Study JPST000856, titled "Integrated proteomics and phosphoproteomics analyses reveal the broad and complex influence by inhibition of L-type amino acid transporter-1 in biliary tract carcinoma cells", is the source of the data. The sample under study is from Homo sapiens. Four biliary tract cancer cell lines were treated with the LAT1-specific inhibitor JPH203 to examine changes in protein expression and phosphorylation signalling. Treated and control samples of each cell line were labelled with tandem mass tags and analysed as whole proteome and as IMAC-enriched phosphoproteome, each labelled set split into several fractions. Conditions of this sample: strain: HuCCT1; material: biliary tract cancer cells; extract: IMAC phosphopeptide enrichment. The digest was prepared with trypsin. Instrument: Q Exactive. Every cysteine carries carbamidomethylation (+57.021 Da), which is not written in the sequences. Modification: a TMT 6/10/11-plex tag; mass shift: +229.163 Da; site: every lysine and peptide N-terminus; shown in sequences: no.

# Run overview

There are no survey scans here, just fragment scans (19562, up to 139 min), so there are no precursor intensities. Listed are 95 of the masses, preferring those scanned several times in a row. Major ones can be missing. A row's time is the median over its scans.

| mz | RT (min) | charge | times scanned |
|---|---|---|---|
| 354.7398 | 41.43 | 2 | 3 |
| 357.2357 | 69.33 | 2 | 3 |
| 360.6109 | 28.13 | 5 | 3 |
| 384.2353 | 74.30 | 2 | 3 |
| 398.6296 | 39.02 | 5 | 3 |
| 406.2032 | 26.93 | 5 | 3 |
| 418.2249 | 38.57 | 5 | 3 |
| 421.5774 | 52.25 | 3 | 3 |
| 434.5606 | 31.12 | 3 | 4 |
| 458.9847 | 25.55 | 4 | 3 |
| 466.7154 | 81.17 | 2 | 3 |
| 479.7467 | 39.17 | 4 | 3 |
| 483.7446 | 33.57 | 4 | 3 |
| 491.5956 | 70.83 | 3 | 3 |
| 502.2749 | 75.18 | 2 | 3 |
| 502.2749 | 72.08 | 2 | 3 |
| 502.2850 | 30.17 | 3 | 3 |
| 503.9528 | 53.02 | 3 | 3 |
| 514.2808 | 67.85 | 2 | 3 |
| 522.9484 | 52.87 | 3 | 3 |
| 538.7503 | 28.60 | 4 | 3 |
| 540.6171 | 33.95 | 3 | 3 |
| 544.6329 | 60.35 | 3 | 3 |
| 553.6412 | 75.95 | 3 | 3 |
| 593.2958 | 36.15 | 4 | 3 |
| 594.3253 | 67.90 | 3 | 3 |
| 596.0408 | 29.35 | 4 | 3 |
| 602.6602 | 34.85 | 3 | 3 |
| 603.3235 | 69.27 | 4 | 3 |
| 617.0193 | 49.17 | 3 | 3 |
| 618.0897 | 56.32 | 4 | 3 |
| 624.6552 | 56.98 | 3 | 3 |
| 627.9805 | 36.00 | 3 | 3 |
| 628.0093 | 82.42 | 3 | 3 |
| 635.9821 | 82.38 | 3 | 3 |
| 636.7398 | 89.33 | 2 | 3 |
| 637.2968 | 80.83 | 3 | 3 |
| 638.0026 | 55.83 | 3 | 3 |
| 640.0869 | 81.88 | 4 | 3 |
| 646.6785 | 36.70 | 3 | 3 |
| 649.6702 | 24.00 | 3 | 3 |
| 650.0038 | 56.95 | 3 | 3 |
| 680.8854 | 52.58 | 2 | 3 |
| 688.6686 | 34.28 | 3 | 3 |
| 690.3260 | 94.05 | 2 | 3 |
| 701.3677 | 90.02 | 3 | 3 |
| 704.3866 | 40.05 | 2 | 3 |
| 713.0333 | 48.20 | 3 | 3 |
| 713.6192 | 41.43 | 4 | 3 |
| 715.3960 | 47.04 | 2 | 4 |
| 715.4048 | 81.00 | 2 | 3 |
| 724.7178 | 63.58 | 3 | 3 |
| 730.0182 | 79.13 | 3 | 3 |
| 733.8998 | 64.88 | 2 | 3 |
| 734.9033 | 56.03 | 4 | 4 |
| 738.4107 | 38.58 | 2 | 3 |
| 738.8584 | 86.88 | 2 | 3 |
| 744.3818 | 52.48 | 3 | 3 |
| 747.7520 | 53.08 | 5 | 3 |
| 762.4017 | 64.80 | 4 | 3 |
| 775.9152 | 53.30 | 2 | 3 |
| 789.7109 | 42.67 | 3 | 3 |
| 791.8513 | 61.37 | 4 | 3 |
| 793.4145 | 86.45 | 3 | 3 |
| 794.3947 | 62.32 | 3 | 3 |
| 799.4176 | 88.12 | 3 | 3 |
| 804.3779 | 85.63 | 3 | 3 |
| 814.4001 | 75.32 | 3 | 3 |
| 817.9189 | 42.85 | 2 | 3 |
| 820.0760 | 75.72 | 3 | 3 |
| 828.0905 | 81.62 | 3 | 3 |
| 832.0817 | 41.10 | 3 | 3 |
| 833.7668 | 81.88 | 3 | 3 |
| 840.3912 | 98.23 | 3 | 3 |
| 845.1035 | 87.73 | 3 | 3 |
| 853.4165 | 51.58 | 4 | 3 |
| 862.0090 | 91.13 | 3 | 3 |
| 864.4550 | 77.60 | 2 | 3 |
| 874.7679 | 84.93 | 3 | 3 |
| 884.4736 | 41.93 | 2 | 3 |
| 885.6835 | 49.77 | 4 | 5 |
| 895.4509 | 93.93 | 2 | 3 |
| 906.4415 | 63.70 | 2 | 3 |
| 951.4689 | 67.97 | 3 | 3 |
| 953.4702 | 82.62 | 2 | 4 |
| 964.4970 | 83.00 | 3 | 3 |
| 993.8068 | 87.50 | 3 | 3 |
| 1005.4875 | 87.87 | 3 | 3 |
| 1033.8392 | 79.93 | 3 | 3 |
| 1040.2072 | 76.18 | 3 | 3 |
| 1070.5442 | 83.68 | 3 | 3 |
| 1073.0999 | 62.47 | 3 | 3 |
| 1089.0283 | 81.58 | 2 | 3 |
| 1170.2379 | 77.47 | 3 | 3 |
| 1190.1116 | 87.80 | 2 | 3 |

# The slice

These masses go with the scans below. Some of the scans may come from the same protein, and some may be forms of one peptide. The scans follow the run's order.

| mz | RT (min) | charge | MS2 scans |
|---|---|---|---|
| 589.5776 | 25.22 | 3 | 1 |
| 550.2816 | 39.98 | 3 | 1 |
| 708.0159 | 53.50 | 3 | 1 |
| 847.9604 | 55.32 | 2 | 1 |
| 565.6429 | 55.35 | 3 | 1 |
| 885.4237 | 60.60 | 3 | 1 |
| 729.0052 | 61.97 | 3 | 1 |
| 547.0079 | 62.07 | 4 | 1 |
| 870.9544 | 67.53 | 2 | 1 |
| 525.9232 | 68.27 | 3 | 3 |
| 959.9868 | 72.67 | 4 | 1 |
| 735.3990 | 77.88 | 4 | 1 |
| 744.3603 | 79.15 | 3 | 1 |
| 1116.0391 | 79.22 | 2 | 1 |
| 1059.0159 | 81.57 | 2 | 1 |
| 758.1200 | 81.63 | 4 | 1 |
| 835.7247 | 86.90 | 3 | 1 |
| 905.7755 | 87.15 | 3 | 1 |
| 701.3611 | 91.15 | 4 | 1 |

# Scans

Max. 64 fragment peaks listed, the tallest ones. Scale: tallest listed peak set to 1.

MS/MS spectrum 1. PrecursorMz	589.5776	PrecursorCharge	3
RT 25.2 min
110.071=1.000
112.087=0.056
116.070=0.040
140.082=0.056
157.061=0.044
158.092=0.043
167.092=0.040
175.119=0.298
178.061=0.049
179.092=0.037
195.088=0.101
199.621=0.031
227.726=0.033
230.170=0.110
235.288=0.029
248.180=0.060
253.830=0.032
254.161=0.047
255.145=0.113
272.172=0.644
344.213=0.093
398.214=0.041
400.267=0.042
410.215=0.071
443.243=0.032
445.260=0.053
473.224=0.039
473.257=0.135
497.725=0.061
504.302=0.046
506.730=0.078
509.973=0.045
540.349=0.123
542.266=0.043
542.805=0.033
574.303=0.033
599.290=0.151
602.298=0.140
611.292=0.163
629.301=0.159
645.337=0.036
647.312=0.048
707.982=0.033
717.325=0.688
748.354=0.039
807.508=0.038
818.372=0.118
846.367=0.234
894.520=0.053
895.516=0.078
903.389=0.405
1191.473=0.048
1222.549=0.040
Best match: NEEDEGHSNSS[+79.9663]PR (0.95)
Ions assigned: y(1) at 175.119 | y(2) at 272.172 | b(1) at 344.213 | b(2) at 473.257 | b(3) at 602.298 | b(4) at 717.325 | b(5) at 846.367 | b(6) at 903.389 | y(1)-NH3 at 158.092 | y(2)-H2O at 254.161 | y(2)-NH3 at 255.145 | y(5)-H3PO4 at 542.266 | y(6)-H3PO4 at 629.301 | a(2) at 445.260 | a(3) at 574.303 | a(5) at 818.372 | int(GH-CO) at 167.092 | int(GH) at 195.088 | imm H at 110.071 | imm R-NH3 at 112.087 | cleaved tag at 230.170

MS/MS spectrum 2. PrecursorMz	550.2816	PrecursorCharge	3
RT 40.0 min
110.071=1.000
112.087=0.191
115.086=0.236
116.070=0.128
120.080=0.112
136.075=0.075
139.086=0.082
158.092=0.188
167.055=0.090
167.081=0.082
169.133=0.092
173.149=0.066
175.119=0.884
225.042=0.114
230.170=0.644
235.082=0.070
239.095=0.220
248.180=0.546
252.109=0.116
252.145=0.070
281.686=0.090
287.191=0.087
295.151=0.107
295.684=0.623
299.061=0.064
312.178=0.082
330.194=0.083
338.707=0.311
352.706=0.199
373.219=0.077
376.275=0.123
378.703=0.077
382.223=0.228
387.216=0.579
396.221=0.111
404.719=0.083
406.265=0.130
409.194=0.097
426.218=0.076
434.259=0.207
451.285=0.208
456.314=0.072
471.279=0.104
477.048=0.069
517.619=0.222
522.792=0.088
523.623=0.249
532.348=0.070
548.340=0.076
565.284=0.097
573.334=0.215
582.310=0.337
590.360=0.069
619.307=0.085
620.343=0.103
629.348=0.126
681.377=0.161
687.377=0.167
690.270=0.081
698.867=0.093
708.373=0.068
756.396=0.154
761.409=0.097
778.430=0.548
Best match: GFRNS[+79.9663]PVGVNHR (0.99)
Ions assigned: y(1) at 175.119 | y(2) at 312.178 | y(3) at 426.218 | y(5) at 582.310 | y(6) at 681.377 | y(7) at 778.430 | b(1) at 287.191 | b(2) at 434.259 | b(3) at 590.360 | b(3)²⁺ at 295.684 | b(4)²⁺ at 352.706 | y(1)-NH3 at 158.092 | y(2)-NH3 at 295.151 | y(3)-NH3 at 409.194 | y(5)-NH3 at 565.284 | y(7)-NH3 at 761.409 | b(3)-NH3 at 573.334 | b(4)-NH3 at 687.377 | b(5)-H3PO4²⁺ at 387.216 | b(10)-H3PO4²⁺ at 620.343 | a(2) at 406.265 | parent-H3PO4³⁺ at 517.619 | int(NH) at 252.109 | imm H at 110.071 | imm R-NH3 at 112.087 | imm F at 120.080 | cleaved tag at 230.170

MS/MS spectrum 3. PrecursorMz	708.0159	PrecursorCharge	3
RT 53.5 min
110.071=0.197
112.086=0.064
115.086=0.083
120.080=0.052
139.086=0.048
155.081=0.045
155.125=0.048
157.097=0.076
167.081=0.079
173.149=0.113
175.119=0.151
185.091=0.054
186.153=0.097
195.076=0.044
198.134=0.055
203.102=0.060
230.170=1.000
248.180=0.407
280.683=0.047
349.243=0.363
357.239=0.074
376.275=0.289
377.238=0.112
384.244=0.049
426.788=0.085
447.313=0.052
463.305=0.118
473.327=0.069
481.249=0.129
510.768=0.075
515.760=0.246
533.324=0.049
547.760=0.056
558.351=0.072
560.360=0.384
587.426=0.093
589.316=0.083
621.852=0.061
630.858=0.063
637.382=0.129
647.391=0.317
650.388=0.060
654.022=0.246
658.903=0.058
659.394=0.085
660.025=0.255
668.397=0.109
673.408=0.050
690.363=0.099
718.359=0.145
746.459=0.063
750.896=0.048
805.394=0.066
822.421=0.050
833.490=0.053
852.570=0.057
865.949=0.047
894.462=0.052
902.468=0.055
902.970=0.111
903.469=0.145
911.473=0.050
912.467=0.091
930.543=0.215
Best match: FM[+15.9949]EQ[+0.9840]S[+79.9663]RSPSVSPSK (0.40); else FM[+15.9949]EQSRS[+79.9663]PSVSPSK at M+1 (0.35); else FM[+15.9949]EQS[+79.9663]RSPSVSPSK at M+1 (0.15)
Ions assigned, taking the likeliest candidate: y(1) at 376.275 | y(2) at 463.305 | y(3) at 560.360 | y(3)²⁺ at 280.683 | y(4) at 647.391 | y(5) at 746.459 | y(6) at 833.490 | y(7) at 930.543 | b(1) at 377.238 | y(10)-H3PO4²⁺ at 621.852 | y(12)-H3PO4²⁺ at 750.896 | b(3)-CH4SO at 589.316 | b(4)-CH4SO at 718.359 | b(7)-H3PO4²⁺ at 547.760 | a(1) at 349.243 | imm R-NH3 at 112.086 | imm F at 120.080 | cleaved tag at 230.170

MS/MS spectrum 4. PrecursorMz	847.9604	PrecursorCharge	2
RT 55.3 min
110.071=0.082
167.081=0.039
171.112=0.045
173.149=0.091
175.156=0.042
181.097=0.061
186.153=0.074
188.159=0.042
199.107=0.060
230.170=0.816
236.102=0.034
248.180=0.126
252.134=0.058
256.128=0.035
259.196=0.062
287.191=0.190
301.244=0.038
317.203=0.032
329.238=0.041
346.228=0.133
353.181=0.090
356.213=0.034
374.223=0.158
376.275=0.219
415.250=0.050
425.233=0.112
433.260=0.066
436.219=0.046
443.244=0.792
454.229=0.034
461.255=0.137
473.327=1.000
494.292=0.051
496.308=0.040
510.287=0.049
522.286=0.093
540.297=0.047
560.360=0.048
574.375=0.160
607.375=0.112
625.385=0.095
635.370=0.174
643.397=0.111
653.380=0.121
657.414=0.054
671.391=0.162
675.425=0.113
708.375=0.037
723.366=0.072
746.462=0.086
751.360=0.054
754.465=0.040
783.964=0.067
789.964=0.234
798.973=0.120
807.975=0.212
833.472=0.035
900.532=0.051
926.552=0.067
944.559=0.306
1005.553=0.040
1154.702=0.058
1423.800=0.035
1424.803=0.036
Best match: GSS[+79.9663]PLPTATTPK (0.98)
Ions assigned: y(1) at 376.275 | y(2) at 473.327 | y(3) at 574.375 | y(4) at 675.425 | y(5) at 746.462 | y(7) at 944.559 | y(9) at 1154.702 | b(1) at 287.191 | b(2) at 374.223 | b(5) at 751.360 | y(4)-H2O at 657.414 | y(6)-H2O²⁺ at 415.250 | y(7)-H2O at 926.552 | b(2)-H2O at 356.213 | b(3)-H3PO4 at 443.244 | b(4)-H3PO4 at 540.297 | b(5)-H3PO4 at 653.380 | a(1) at 259.196 | a(2) at 346.228 | a(5) at 723.366 | parent-H3PO4²⁺ at 798.973 | int(PT-CO) at 171.112 | int(PT-H2O) at 181.097 | int(PT) at 199.107 | cleaved tag at 230.170

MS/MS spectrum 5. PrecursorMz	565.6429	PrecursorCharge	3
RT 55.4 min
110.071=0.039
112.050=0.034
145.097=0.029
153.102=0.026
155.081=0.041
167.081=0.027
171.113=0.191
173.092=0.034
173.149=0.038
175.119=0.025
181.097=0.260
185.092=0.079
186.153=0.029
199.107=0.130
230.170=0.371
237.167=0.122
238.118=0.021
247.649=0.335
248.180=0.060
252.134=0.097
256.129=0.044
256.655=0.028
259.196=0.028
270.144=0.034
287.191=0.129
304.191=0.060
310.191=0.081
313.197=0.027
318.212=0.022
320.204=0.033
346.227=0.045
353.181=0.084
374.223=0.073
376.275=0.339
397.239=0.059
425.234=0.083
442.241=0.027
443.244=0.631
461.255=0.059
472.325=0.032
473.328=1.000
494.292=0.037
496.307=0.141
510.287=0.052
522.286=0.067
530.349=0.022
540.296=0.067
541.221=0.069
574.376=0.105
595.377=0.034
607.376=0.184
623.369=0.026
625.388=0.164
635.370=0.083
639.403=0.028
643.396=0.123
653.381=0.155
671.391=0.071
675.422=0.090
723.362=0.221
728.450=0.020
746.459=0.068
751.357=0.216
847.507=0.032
Same neutral mass as scan 4, at another charge and at about the same time. The peaks in common include that scan's b(1), b(2), b(5), y(1), y(2), y(3), y(4) and y(5).
Best match: GSS[+79.9663]PLPTATTPK (0.98)
Ions assigned: y(1) at 376.275 | y(2) at 473.328 | y(2)²⁺ at 237.167 | y(3) at 574.376 | y(4) at 675.422 | y(5) at 746.459 | y(6) at 847.507 | b(1) at 287.191 | b(2) at 374.223 | b(3) at 541.221 | b(5) at 751.357 | y(5)-H2O at 728.450 | b(3)-H3PO4 at 443.244 | b(4)-H3PO4 at 540.296 | b(5)-H3PO4 at 653.381 | a(1) at 259.196 | a(2) at 346.227 | a(5) at 723.362 | int(TA-CO) at 145.097 | int(TA-H2O) at 155.081 | int(PT-CO) at 171.113 | int(TA) at 173.092 | int(PT-H2O) at 181.097 | int(PT) at 199.107 | int(PTA-H2O) at 252.134 | int(PTA) at 270.144 | cleaved tag at 230.170

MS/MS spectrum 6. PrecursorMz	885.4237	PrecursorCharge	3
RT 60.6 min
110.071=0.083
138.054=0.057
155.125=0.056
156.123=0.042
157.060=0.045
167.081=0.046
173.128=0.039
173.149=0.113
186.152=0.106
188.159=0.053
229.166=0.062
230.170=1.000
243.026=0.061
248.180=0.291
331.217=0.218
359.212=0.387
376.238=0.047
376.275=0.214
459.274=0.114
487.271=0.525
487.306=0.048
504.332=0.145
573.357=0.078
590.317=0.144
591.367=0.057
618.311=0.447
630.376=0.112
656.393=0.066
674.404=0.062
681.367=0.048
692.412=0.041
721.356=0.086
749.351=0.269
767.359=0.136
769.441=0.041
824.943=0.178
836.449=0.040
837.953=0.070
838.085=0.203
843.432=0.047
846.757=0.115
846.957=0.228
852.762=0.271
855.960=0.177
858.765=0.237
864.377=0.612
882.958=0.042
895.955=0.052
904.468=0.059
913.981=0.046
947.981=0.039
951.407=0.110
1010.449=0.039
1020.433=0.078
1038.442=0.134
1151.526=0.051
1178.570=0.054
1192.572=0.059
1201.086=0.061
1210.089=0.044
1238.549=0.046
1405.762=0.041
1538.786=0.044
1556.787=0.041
Best match: EQMMN[+0.9840]S[+79.9663]SISSGSGSLRTSQK (0.90)
Ions assigned: y(1) at 376.275 | y(2) at 504.332 | y(3) at 591.367 | y(4) at 692.412 | b(1) at 359.212 | b(2) at 487.271 | b(3) at 618.311 | b(4) at 749.351 | b(5) at 864.377 | y(2)-NH3 at 487.306 | y(3)-H2O at 573.357 | y(4)-H2O at 674.404 | y(12)-H2O at 1405.762 | y(15)-H3PO4²⁺ at 846.957 | y(16)-H3PO4²⁺ at 904.468 | b(7)-H3PO4 at 1020.433 | a(1) at 331.217 | a(2) at 459.274 | a(3) at 590.317 | a(4) at 721.356 | parent-H3PO4³⁺ at 852.762 | cleaved tag at 230.170

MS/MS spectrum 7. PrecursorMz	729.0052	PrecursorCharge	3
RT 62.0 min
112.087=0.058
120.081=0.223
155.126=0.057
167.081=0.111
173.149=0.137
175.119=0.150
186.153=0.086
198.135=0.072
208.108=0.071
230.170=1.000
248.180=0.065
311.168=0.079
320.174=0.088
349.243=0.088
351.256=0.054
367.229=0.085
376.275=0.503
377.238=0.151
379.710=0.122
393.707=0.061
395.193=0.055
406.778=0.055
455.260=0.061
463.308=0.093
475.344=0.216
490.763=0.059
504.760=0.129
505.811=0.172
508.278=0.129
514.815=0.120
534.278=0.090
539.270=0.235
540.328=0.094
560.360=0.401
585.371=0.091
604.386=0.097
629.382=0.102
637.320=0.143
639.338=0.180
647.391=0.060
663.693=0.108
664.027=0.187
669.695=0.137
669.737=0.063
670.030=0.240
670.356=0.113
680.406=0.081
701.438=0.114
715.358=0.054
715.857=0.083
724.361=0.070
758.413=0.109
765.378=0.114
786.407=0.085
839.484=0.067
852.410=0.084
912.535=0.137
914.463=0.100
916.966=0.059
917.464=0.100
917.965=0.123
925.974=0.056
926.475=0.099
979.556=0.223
Best match: FMEQSRS[+79.9663]PS[+79.9663]VSPSK (0.50); else FMEQSRS[+79.9663]PSVS[+79.9663]PSK (0.35)
Positional isomers that this scan does not fully resolve.
Ions assigned, taking the likeliest candidate: y(1) at 376.275 | y(2) at 463.308 | y(3) at 560.360 | y(4) at 647.391 | b(1) at 377.238 | b(2) at 508.278 | b(3) at 637.320 | b(4) at 765.378 | b(5) at 852.410 | b(6)²⁺ at 504.760 | y(4)-H2O at 629.382 | y(7)-H3PO4 at 912.535 | b(7)-H3PO4²⁺ at 539.270 | a(1) at 349.243 | imm R-NH3 at 112.087 | imm F at 120.081 | cleaved tag at 230.170

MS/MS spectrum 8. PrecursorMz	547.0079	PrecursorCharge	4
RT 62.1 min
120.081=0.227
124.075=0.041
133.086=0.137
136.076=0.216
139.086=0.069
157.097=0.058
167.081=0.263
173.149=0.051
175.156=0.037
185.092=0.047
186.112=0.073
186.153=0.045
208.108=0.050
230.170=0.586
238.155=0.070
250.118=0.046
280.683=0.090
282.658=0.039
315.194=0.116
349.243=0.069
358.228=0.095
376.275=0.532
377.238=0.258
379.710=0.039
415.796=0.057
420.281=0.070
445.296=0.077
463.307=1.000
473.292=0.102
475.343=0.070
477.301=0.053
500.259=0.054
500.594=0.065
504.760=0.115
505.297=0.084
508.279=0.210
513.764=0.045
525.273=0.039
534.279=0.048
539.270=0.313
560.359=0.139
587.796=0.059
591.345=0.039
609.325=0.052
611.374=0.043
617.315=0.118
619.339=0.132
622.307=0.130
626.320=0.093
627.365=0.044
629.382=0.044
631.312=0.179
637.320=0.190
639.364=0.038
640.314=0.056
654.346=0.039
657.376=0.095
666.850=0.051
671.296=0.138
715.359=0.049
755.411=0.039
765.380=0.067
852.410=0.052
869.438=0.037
Best match: FMEQSRS[+79.9663]PSVS[+79.9663]PSK (0.95)
Ions assigned: y(1) at 376.275 | y(2) at 463.307 | y(3) at 560.359 | y(3)²⁺ at 280.683 | b(1) at 377.238 | b(2) at 508.279 | b(3) at 637.320 | b(4) at 765.380 | b(5) at 852.410 | b(6)²⁺ at 504.760 | y(2)-H2O at 445.296 | y(4)-H3PO4 at 629.382 | y(4)-H3PO4²⁺ at 315.194 | b(7)-H3PO4²⁺ at 539.270 | b(8)-H3PO4²⁺ at 587.796 | b(9)-H3PO4²⁺ at 631.312 | b(9)-H2O²⁺ at 671.296 | a(1) at 349.243 | a(3) at 609.325 | int(PS-CO) at 157.097 | int(PS-H2O) at 167.081 | int(PS) at 185.092 | imm F at 120.081 | cleaved tag at 230.170

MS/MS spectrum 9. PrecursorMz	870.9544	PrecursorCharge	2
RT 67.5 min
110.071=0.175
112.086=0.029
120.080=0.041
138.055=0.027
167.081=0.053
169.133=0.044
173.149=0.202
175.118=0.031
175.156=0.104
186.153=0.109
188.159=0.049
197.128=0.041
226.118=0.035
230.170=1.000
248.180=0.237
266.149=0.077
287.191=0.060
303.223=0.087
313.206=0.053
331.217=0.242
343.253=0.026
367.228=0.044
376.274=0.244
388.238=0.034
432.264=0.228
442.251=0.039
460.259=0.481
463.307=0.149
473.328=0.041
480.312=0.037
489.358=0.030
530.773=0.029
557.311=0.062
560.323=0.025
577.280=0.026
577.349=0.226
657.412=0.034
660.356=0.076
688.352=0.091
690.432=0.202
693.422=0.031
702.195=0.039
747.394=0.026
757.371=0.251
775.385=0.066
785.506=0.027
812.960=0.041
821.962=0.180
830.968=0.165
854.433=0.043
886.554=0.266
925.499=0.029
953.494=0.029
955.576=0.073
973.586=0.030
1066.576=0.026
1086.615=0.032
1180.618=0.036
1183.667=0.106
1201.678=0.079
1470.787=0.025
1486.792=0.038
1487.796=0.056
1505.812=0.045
Best match: TEPMS[+79.9663]PVLNSK (0.99)
Ions assigned: y(1) at 376.274 | y(2) at 463.307 | y(3) at 577.349 | y(4) at 690.432 | y(6) at 886.554 | b(1) at 331.217 | b(2) at 460.259 | b(3) at 557.311 | b(4) at 688.352 | y(3)-NH3 at 560.323 | y(7)-H3PO4 at 955.576 | y(8)-H3PO4 at 1086.615 | y(9)-H3PO4 at 1183.667 | b(2)-H2O at 442.251 | b(5)-H3PO4 at 757.371 | b(6)-H3PO4 at 854.433 | b(7)-H3PO4 at 953.494 | b(8)-H3PO4 at 1066.576 | b(9)-H3PO4 at 1180.618 | a(1) at 303.223 | a(2) at 432.264 | a(4) at 660.356 | parent-H3PO4²⁺ at 821.962 | int(PV-CO) at 169.133 | int(PV) at 197.128 | cleaved tag at 230.170

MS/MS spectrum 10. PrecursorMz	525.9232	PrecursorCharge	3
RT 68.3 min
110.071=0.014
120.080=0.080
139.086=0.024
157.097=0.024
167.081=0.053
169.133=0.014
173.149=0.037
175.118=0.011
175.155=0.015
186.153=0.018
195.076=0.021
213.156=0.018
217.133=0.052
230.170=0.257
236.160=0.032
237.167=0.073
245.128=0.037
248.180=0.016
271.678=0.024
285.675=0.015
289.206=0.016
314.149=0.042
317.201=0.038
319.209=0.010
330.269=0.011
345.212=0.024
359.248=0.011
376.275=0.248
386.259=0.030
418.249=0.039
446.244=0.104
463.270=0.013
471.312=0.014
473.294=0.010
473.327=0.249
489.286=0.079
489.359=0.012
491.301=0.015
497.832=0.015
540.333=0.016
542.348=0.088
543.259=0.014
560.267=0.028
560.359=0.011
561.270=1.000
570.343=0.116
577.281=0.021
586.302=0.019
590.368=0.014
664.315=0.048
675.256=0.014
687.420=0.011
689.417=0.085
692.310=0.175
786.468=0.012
Best match: SEDMPFS[+79.9663]PK (0.99)
Ions assigned: y(1) at 376.275 | y(2) at 473.327 | y(2)²⁺ at 237.167 | b(1) at 317.201 | b(2) at 446.244 | b(3) at 561.270 | b(4) at 692.310 | y(1)-NH3 at 359.248 | y(3)-H3PO4 at 542.348 | y(3)-H3PO4²⁺ at 271.678 | y(4)-H3PO4 at 689.417 | y(4)-H3PO4²⁺ at 345.212 | y(5)-H3PO4 at 786.468 | b(3)-H2O at 543.259 | a(1) at 289.206 | a(2) at 418.249 | a(4) at 664.315 | int(PF-CO) at 217.133 | int(PF) at 245.128 | imm F at 120.080 | cleaved tag at 230.170

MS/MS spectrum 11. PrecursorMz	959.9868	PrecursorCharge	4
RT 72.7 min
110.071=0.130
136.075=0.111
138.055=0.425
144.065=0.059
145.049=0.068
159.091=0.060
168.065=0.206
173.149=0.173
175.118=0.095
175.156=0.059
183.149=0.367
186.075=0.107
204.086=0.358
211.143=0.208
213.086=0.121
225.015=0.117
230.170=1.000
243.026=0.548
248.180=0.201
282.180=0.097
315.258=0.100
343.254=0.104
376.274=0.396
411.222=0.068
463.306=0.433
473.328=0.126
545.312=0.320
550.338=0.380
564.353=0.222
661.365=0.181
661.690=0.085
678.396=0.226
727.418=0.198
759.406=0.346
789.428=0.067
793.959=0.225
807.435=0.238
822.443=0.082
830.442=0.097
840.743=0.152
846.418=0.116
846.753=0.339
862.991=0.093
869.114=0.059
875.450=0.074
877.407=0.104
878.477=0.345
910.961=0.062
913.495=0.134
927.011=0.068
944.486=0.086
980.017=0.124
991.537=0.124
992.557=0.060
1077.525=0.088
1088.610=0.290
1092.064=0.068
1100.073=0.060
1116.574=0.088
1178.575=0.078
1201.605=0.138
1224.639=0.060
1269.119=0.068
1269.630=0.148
Best match: LSDVDANTAIKHEEQS[+79.9663]NEDIPIAEQSSK at M+1 (0.85); else LSDVDANTAIKHEEQS[+79.9663]N[+0.9840]EDIPIAEQSSK (0.10)
Either deamidation, or the instrument picked a heavier isotope.
Ions assigned, taking the likeliest candidate: y(1) at 376.274 | y(2) at 463.306 | y(3) at 550.338 | y(4) at 678.396 | y(5) at 807.435 | y(6) at 878.477 | y(8) at 1088.610 | b(1) at 343.254 | b(3) at 545.312 | b(5) at 759.406 | b(6) at 830.442 | b(7) at 944.486 | b(9) at 1116.574 | b(11)²⁺ at 793.959 | b(13)²⁺ at 927.011 | b(14)²⁺ at 991.537 | b(18)³⁺ at 840.743 | y(5)-H2O at 789.428 | b(19)-H3PO4²⁺ at 1269.119 | a(1) at 315.258 | int(PIA) at 282.180 | int(PIAE) at 411.222 | imm H at 110.071 | cleaved tag at 230.170 | b(19)-H3PO4²⁺ isotope at 1269.630

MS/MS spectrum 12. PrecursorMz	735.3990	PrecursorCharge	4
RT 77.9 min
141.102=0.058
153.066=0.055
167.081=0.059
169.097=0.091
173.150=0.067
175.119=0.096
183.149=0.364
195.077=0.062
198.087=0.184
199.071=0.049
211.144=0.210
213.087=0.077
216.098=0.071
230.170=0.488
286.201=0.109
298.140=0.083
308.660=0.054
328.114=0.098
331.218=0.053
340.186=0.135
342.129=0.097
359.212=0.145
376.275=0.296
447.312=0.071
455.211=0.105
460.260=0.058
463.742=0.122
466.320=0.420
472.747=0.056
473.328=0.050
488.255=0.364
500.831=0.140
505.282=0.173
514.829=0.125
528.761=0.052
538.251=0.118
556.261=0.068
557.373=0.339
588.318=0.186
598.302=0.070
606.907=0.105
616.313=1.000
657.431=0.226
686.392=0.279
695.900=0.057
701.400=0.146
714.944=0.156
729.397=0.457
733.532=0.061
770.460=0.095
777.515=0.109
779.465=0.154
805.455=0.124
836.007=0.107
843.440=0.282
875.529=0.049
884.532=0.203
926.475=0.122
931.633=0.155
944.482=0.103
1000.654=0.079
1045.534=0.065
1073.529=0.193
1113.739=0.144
Best match: Q[+0.9840]EQINT[+79.9663]EPLEDTVLSPTKK (0.15); else QEQINTEPLEDTVLS[+79.9663]PTKK at M+1 (0.10)
Ions assigned, taking the likeliest candidate: y(1) at 376.275 | y(2) at 733.532 | y(4) at 931.633 | y(4)²⁺ at 466.320 | b(1) at 359.212 | b(2) at 488.255 | b(3) at 616.313 | b(4) at 729.397 | b(5) at 843.440 | y(5)-H2O at 1000.654 | y(5)-H2O²⁺ at 500.831 | y(6)-H2O at 1113.739 | y(6)-H2O²⁺ at 557.373 | y(7)-H2O²⁺ at 606.907 | y(8)-H2O²⁺ at 657.431 | y(9)-H2O²⁺ at 714.944 | y(10)-H2O²⁺ at 779.465 | y(11)-H2O²⁺ at 836.007 | y(12)-H2O²⁺ at 884.532 | b(3)-H2O at 598.302 | b(6)-H3PO4 at 926.475 | a(1) at 331.218 | a(2) at 460.260 | a(3) at 588.318 | a(4) at 701.400 | int(PL-CO) at 183.149 | int(PL) at 211.144 | int(EPL) at 340.186 | int(PLED) at 455.211 | int(PLEDT) at 556.261 | cleaved tag at 230.170

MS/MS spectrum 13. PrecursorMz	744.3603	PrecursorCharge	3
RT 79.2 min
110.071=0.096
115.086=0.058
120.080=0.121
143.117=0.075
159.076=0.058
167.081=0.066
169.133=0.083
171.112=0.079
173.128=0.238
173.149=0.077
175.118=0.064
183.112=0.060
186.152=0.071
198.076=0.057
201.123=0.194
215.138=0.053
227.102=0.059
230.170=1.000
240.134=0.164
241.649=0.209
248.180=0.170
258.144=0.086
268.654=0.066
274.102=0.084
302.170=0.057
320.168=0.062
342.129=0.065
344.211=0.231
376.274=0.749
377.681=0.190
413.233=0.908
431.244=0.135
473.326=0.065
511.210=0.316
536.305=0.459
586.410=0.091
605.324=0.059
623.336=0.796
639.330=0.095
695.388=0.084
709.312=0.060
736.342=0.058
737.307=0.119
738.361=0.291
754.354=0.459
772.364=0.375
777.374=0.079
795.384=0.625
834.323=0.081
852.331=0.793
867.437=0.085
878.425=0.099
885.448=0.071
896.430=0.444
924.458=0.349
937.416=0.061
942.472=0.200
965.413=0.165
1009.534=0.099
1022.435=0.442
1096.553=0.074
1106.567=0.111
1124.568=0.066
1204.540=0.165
Best match: NS[+79.9663]PEDLGLSLTGDSCK (0.99)
Ions assigned: y(1) at 376.274 | y(2) at 536.305 | y(2)²⁺ at 268.654 | y(3) at 623.336 | y(4) at 738.361 | y(5) at 795.384 | y(6) at 896.430 | y(8) at 1096.553 | y(9)²⁺ at 605.324 | b(1) at 344.211 | b(2) at 511.210 | b(4) at 737.307 | b(5) at 852.331 | b(6) at 965.413 | b(7) at 1022.435 | y(5)-H2O at 777.374 | y(6)-H2O at 878.425 | b(2)-H3PO4 at 413.233 | b(4)-H3PO4 at 639.330 | b(5)-H3PO4 at 754.354 | b(5)-H2O at 834.323 | b(6)-H3PO4 at 867.437 | b(7)-H3PO4 at 924.458 | b(9)-H3PO4 at 1124.568 | b(9)-H2O at 1204.540 | a(4) at 709.312 | a(6) at 937.416 | int(LG-CO) at 143.117 | int(TG) at 159.076 | int(LG) at 171.112 | int(LS-CO) at 173.128 | int(LS-H2O) at 183.112 | int(LS) at 201.123 | int(LT) at 215.138 | int(PE) at 227.102 | int(GLS-H2O) at 240.134 | int(GLS) at 258.144 | int(TGD) at 274.102 | int(SLT) at 302.170 | int(PED) at 342.129 | cleaved tag at 230.170

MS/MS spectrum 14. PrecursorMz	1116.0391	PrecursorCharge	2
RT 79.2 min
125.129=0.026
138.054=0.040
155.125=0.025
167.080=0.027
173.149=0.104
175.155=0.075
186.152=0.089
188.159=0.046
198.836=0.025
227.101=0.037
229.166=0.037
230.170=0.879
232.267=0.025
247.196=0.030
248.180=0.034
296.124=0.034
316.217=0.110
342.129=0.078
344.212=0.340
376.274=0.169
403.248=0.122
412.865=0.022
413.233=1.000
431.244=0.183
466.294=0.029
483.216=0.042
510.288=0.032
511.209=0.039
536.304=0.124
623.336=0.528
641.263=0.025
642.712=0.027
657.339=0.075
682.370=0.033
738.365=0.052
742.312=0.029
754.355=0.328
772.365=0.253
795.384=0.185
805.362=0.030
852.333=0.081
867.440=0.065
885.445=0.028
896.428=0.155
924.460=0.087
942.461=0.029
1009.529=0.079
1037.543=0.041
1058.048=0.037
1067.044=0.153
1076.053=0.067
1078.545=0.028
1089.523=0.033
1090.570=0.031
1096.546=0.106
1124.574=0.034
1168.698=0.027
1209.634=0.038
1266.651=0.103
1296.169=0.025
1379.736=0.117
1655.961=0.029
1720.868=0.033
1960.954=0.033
Same neutral mass as scan 13, at another charge and at about the same time. Recurring here: that scan's b(5), y(1), y(2), y(3), y(4), y(5), y(6) and y(8).
Best match: NS[+79.9663]PEDLGLSLTGDSCK (0.99)
Ions assigned: y(1) at 376.274 | y(2) at 536.304 | y(3) at 623.336 | y(4) at 738.365 | y(5) at 795.384 | y(6) at 896.428 | y(8) at 1096.546 | y(9) at 1209.634 | y(10) at 1266.651 | y(11) at 1379.736 | y(14) at 1720.868 | b(1) at 344.212 | b(2) at 511.209 | b(5) at 852.333 | y(8)-H2O at 1078.545 | b(2)-H3PO4 at 413.233 | b(3)-H3PO4 at 510.288 | b(5)-H3PO4 at 754.355 | b(6)-H3PO4 at 867.440 | b(7)-H3PO4 at 924.460 | b(8)-H3PO4 at 1037.543 | b(9)-H3PO4 at 1124.574 | a(1) at 316.217 | a(2) at 483.216 | parent-H3PO4²⁺ at 1067.044 | int(PE) at 227.101 | int(PED) at 342.129 | cleaved tag at 230.170

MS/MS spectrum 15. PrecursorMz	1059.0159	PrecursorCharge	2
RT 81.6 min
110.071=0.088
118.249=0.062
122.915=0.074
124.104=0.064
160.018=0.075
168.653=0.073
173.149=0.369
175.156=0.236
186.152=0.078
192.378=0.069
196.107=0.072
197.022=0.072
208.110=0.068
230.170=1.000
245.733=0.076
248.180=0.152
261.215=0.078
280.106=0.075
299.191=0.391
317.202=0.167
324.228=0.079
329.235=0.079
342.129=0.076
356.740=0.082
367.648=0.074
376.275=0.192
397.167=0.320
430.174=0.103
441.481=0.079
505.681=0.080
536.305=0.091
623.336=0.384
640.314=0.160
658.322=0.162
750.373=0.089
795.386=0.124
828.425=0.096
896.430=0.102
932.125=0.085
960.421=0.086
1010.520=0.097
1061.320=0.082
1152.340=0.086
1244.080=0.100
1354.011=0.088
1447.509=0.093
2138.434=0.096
Against scan 13, the neutral mass is about 114.04 Da lighter. Shared peaks include scan 13's y(1), y(2), y(3), y(5) and y(6).
Best match: SPEDLGLS[+79.9663]LTGDSCK (0.80); else S[+79.9663]PEDLGLSLTGDSCK (0.15)
Positional isomers that this scan does not fully resolve.
Ions assigned, taking the likeliest candidate: y(1) at 376.275 | y(2) at 536.305 | y(3) at 623.336 | y(5) at 795.386 | y(6) at 896.430 | b(1) at 317.202 | b(4) at 658.322 | b(6) at 828.425 | b(4)-H2O at 640.314 | b(8)-H3PO4 at 1010.520 | int(PED) at 342.129 | cleaved tag at 230.170

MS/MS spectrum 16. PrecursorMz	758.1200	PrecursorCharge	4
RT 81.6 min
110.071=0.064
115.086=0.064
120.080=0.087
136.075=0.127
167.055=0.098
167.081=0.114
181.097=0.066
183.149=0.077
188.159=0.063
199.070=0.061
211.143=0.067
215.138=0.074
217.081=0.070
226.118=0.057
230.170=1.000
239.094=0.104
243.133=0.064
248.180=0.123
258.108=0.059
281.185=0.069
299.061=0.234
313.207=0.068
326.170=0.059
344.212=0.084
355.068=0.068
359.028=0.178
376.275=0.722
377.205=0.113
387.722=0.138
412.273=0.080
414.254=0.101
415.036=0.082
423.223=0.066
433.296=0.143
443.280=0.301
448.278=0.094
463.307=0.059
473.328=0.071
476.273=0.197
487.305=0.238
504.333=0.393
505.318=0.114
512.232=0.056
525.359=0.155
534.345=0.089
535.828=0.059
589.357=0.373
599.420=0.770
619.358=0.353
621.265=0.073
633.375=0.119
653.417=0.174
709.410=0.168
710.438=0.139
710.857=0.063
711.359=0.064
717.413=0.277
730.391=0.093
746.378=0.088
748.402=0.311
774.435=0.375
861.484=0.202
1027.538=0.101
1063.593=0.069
Best match: M[+15.9949]VIQGPSS[+79.9663]PQGEAM[+15.9949]VTDVLEDQK (0.75); else M[+15.9949]VIQGPS[+79.9663]SPQGEAM[+15.9949]VTDVLEDQK (0.20); else M[+15.9949]VIQGPSSPQGEAM[+15.9949]VT[+79.9663]DVLEDQK (0.05)
Positional isomers that this scan does not fully resolve.
Ions assigned, taking the likeliest candidate: y(1) at 376.275 | y(2) at 504.333 | y(3) at 619.358 | y(4) at 748.402 | y(5) at 861.484 | b(1) at 377.205 | b(2) at 476.273 | b(3) at 589.357 | b(4) at 717.413 | b(5) at 774.435 | y(2)-NH3 at 487.305 | y(4)-H2O at 730.391 | b(2)-CH4SO at 412.273 | b(3)-CH4SO at 525.359 | b(4)-CH4SO at 653.417 | b(5)-CH4SO at 710.438 | b(8)-H3PO4 at 1027.538 | a(2) at 448.278 | int(GEA) at 258.108 | cleaved tag at 230.170

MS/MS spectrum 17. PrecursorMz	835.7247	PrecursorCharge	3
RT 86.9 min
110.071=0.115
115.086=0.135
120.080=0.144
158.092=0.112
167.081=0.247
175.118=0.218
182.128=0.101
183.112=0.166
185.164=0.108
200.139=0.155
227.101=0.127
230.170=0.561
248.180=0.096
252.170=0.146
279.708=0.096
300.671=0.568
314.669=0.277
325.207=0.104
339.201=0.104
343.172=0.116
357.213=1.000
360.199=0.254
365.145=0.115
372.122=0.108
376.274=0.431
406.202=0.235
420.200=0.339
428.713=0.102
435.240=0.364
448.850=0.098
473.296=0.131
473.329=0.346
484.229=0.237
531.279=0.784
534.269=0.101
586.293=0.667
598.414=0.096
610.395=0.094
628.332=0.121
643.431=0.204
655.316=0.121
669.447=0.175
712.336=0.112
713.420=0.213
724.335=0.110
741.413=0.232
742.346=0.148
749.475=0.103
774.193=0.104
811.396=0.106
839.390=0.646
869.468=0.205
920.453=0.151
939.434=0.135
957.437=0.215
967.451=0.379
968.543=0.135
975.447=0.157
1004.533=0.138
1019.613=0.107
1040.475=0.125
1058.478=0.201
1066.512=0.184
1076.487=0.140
Best match: TMS[+79.9663]PIQVLAVTGSASS[+79.9663]PEQGR (0.95)
Ions assigned: y(1) at 175.118 | y(3) at 360.199 | y(5) at 586.293 | b(5) at 839.390 | b(6) at 967.451 | b(7) at 1066.512 | y(1)-NH3 at 158.092 | y(3)-NH3 at 343.172 | y(6)-H3PO4 at 655.316 | y(7)-H3PO4 at 742.346 | y(10)-H3PO4 at 957.437 | y(11)-H3PO4 at 1058.478 | b(3)-H3PO4 at 531.279 | b(4)-H3PO4 at 628.332 | b(5)-H3PO4 at 741.413 | b(6)-H3PO4 at 869.468 | b(7)-H3PO4 at 968.543 | a(5) at 811.396 | int(PIQ) at 339.201 | cleaved tag at 230.170

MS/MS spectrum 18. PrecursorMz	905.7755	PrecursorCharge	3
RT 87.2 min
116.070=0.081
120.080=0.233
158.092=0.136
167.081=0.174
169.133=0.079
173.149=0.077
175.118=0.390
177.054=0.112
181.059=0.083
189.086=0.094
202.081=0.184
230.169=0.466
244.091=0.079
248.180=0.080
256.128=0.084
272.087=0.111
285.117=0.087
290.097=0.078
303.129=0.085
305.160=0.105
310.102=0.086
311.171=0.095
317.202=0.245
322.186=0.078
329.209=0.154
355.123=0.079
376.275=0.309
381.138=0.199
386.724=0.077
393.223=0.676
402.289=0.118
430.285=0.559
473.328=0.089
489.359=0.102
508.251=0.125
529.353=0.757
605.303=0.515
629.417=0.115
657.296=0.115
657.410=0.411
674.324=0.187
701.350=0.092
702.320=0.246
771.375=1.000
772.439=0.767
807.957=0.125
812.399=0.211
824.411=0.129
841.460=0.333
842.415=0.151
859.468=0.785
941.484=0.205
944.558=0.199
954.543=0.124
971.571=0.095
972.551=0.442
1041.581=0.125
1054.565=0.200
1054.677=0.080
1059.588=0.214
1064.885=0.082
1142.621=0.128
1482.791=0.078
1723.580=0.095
Best match: SLVQDSLSTNSSDLVAPS[+79.9663]PDAFR (0.99)
Ions assigned: y(1) at 175.118 | y(2) at 322.186 | y(3) at 393.223 | y(4) at 508.251 | y(5) at 605.303 | b(1) at 317.202 | b(2) at 430.285 | b(3) at 529.353 | b(4) at 657.410 | b(5) at 772.439 | b(6) at 859.468 | b(7) at 972.551 | b(8) at 1059.588 | y(1)-NH3 at 158.092 | y(2)-NH3 at 305.160 | y(6)-H3PO4 at 674.324 | y(7)-H3PO4 at 771.375 | y(8)-H3PO4 at 842.415 | y(9)-H3PO4 at 941.484 | y(10)-H3PO4 at 1054.565 | b(6)-H2O at 841.460 | b(7)-H2O at 954.543 | b(8)-H2O at 1041.581 | b(9)-H2O at 1142.621 | a(2) at 402.289 | a(4) at 629.417 | a(7) at 944.558 | int(ST) at 189.086 | int(NS) at 202.081 | int(QD) at 244.091 | int(SSD-H2O) at 272.087 | int(STN-H2O) at 285.117 | int(SSD) at 290.097 | int(STN) at 303.129 | imm F at 120.080 | cleaved tag at 230.169

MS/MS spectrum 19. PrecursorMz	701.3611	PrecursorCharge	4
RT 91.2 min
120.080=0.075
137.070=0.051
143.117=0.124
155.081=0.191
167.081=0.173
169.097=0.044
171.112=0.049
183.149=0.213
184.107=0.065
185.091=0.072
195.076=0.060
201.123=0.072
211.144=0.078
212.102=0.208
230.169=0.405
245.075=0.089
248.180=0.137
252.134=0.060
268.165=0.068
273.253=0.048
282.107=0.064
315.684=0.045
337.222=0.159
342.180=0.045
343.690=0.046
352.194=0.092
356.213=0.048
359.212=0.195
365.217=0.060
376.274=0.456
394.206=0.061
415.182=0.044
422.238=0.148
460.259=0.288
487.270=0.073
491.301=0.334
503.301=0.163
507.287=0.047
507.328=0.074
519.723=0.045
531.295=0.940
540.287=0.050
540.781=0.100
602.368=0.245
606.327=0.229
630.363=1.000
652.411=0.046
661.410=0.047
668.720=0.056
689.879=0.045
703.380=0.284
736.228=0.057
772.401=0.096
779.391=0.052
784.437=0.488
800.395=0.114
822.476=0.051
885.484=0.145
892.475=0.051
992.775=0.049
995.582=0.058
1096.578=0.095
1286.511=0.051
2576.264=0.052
Best match: ETAVPGPLGIEDISPNLS[+79.9663]PDDK (0.98)
Ions assigned: y(1) at 376.274 | y(2) at 491.301 | y(3) at 606.327 | y(4) at 703.380 | y(4)²⁺ at 352.194 | b(1) at 359.212 | b(2) at 460.259 | b(3) at 531.295 | b(4) at 630.363 | b(6) at 784.437 | y(5)-H3PO4 at 772.401 | y(6)-H3PO4 at 885.484 | y(8)-H3PO4 at 1096.578 | a(3) at 503.301 | a(4) at 602.368 | int(AV-CO) at 143.117 | int(PG) at 155.081 | int(SP-H2O) at 167.081 | int(AV) at 171.112 | int(PL-CO) at 183.149 | int(PN-CO) at 184.107 | int(SP) at 185.091 | int(IS) at 201.123 | int(PL) at 211.144 | int(PN) at 212.102 | int(ED) at 245.075 | int(PGP) at 252.134 | int(AVP) at 268.165 | int(PGPL) at 365.217 | int(GIED) at 415.182 | int(PGPLG) at 422.238 | cleaved tag at 230.169

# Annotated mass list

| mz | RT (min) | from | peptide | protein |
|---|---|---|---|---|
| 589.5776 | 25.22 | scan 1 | NEEDEGHSNSS[+79.9663]PR | HNRNPD |
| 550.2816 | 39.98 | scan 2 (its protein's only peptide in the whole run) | GFRNS[+79.9663]PVGVNHR | TIMM17A (rests on one peptide) |
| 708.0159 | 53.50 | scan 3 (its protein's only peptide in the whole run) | FM[+15.9949]EQ[+0.9840]S[+79.9663]RSPSVSPSK (modification uncertain) | VPS50 (rests on one peptide) |
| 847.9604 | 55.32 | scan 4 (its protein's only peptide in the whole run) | GSS[+79.9663]PLPTATTPK | MSTO1 (rests on one peptide) |
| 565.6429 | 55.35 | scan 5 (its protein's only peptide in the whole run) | GSS[+79.9663]PLPTATTPK | MSTO1 (rests on one peptide) |
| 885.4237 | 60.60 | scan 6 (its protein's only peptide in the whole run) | EQMMN[+0.9840]S[+79.9663]SISSGSGSLRTSQK | DLG1 (rests on one peptide) |
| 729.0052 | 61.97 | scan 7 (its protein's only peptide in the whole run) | FMEQSRS[+79.9663]PS[+79.9663]VSPSK (site uncertain) | VPS50 (rests on one peptide) |
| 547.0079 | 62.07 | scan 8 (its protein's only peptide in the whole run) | FMEQSRS[+79.9663]PSVS[+79.9663]PSK | VPS50 (rests on one peptide) |
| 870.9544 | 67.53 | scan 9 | TEPMS[+79.9663]PVLNSK | TP53BP1 |
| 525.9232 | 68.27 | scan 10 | SEDMPFS[+79.9663]PK | TP53BP1 |
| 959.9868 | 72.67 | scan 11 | LSDVDANTAIKHEEQS[+79.9663]NEDIPIAEQSSK at M+1 | TP53BP1 |
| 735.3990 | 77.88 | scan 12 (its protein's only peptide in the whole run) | Q[+0.9840]EQINT[+79.9663]EPLEDTVLSPTKK (only a guess) | POLR1G, if the peptide is right (rests on one peptide) |
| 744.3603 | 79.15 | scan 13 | NS[+79.9663]PEDLGLSLTGDSCK | TP53BP1 |
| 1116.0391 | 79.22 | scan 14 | NS[+79.9663]PEDLGLSLTGDSCK | TP53BP1 |
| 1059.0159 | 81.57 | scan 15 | SPEDLGLS[+79.9663]LTGDSCK (site uncertain) | TP53BP1 |
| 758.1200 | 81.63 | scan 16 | M[+15.9949]VIQGPSS[+79.9663]PQGEAM[+15.9949]VTDVLEDQK (site uncertain) | TP53BP1 |
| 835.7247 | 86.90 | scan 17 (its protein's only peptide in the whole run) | TMS[+79.9663]PIQVLAVTGSASS[+79.9663]PEQGR | FILIP1L (rests on one peptide) |
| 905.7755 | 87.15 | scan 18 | SLVQDSLSTNSSDLVAPS[+79.9663]PDAFR | TP53BP1 |
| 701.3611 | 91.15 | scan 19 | ETAVPGPLGIEDISPNLS[+79.9663]PDDK | TP53BP1 |

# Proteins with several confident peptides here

- Scans 9, 10, 11, 13, 14, 15, 16, 18 and 19: 8 peptides of TP53-binding protein 1 (TP53BP1, Q12888). These scans cover residues 207-234, 259-267, 349-371, 499-514, 548-558, 1107-1129 and 1413-1434 of its 1972 residues.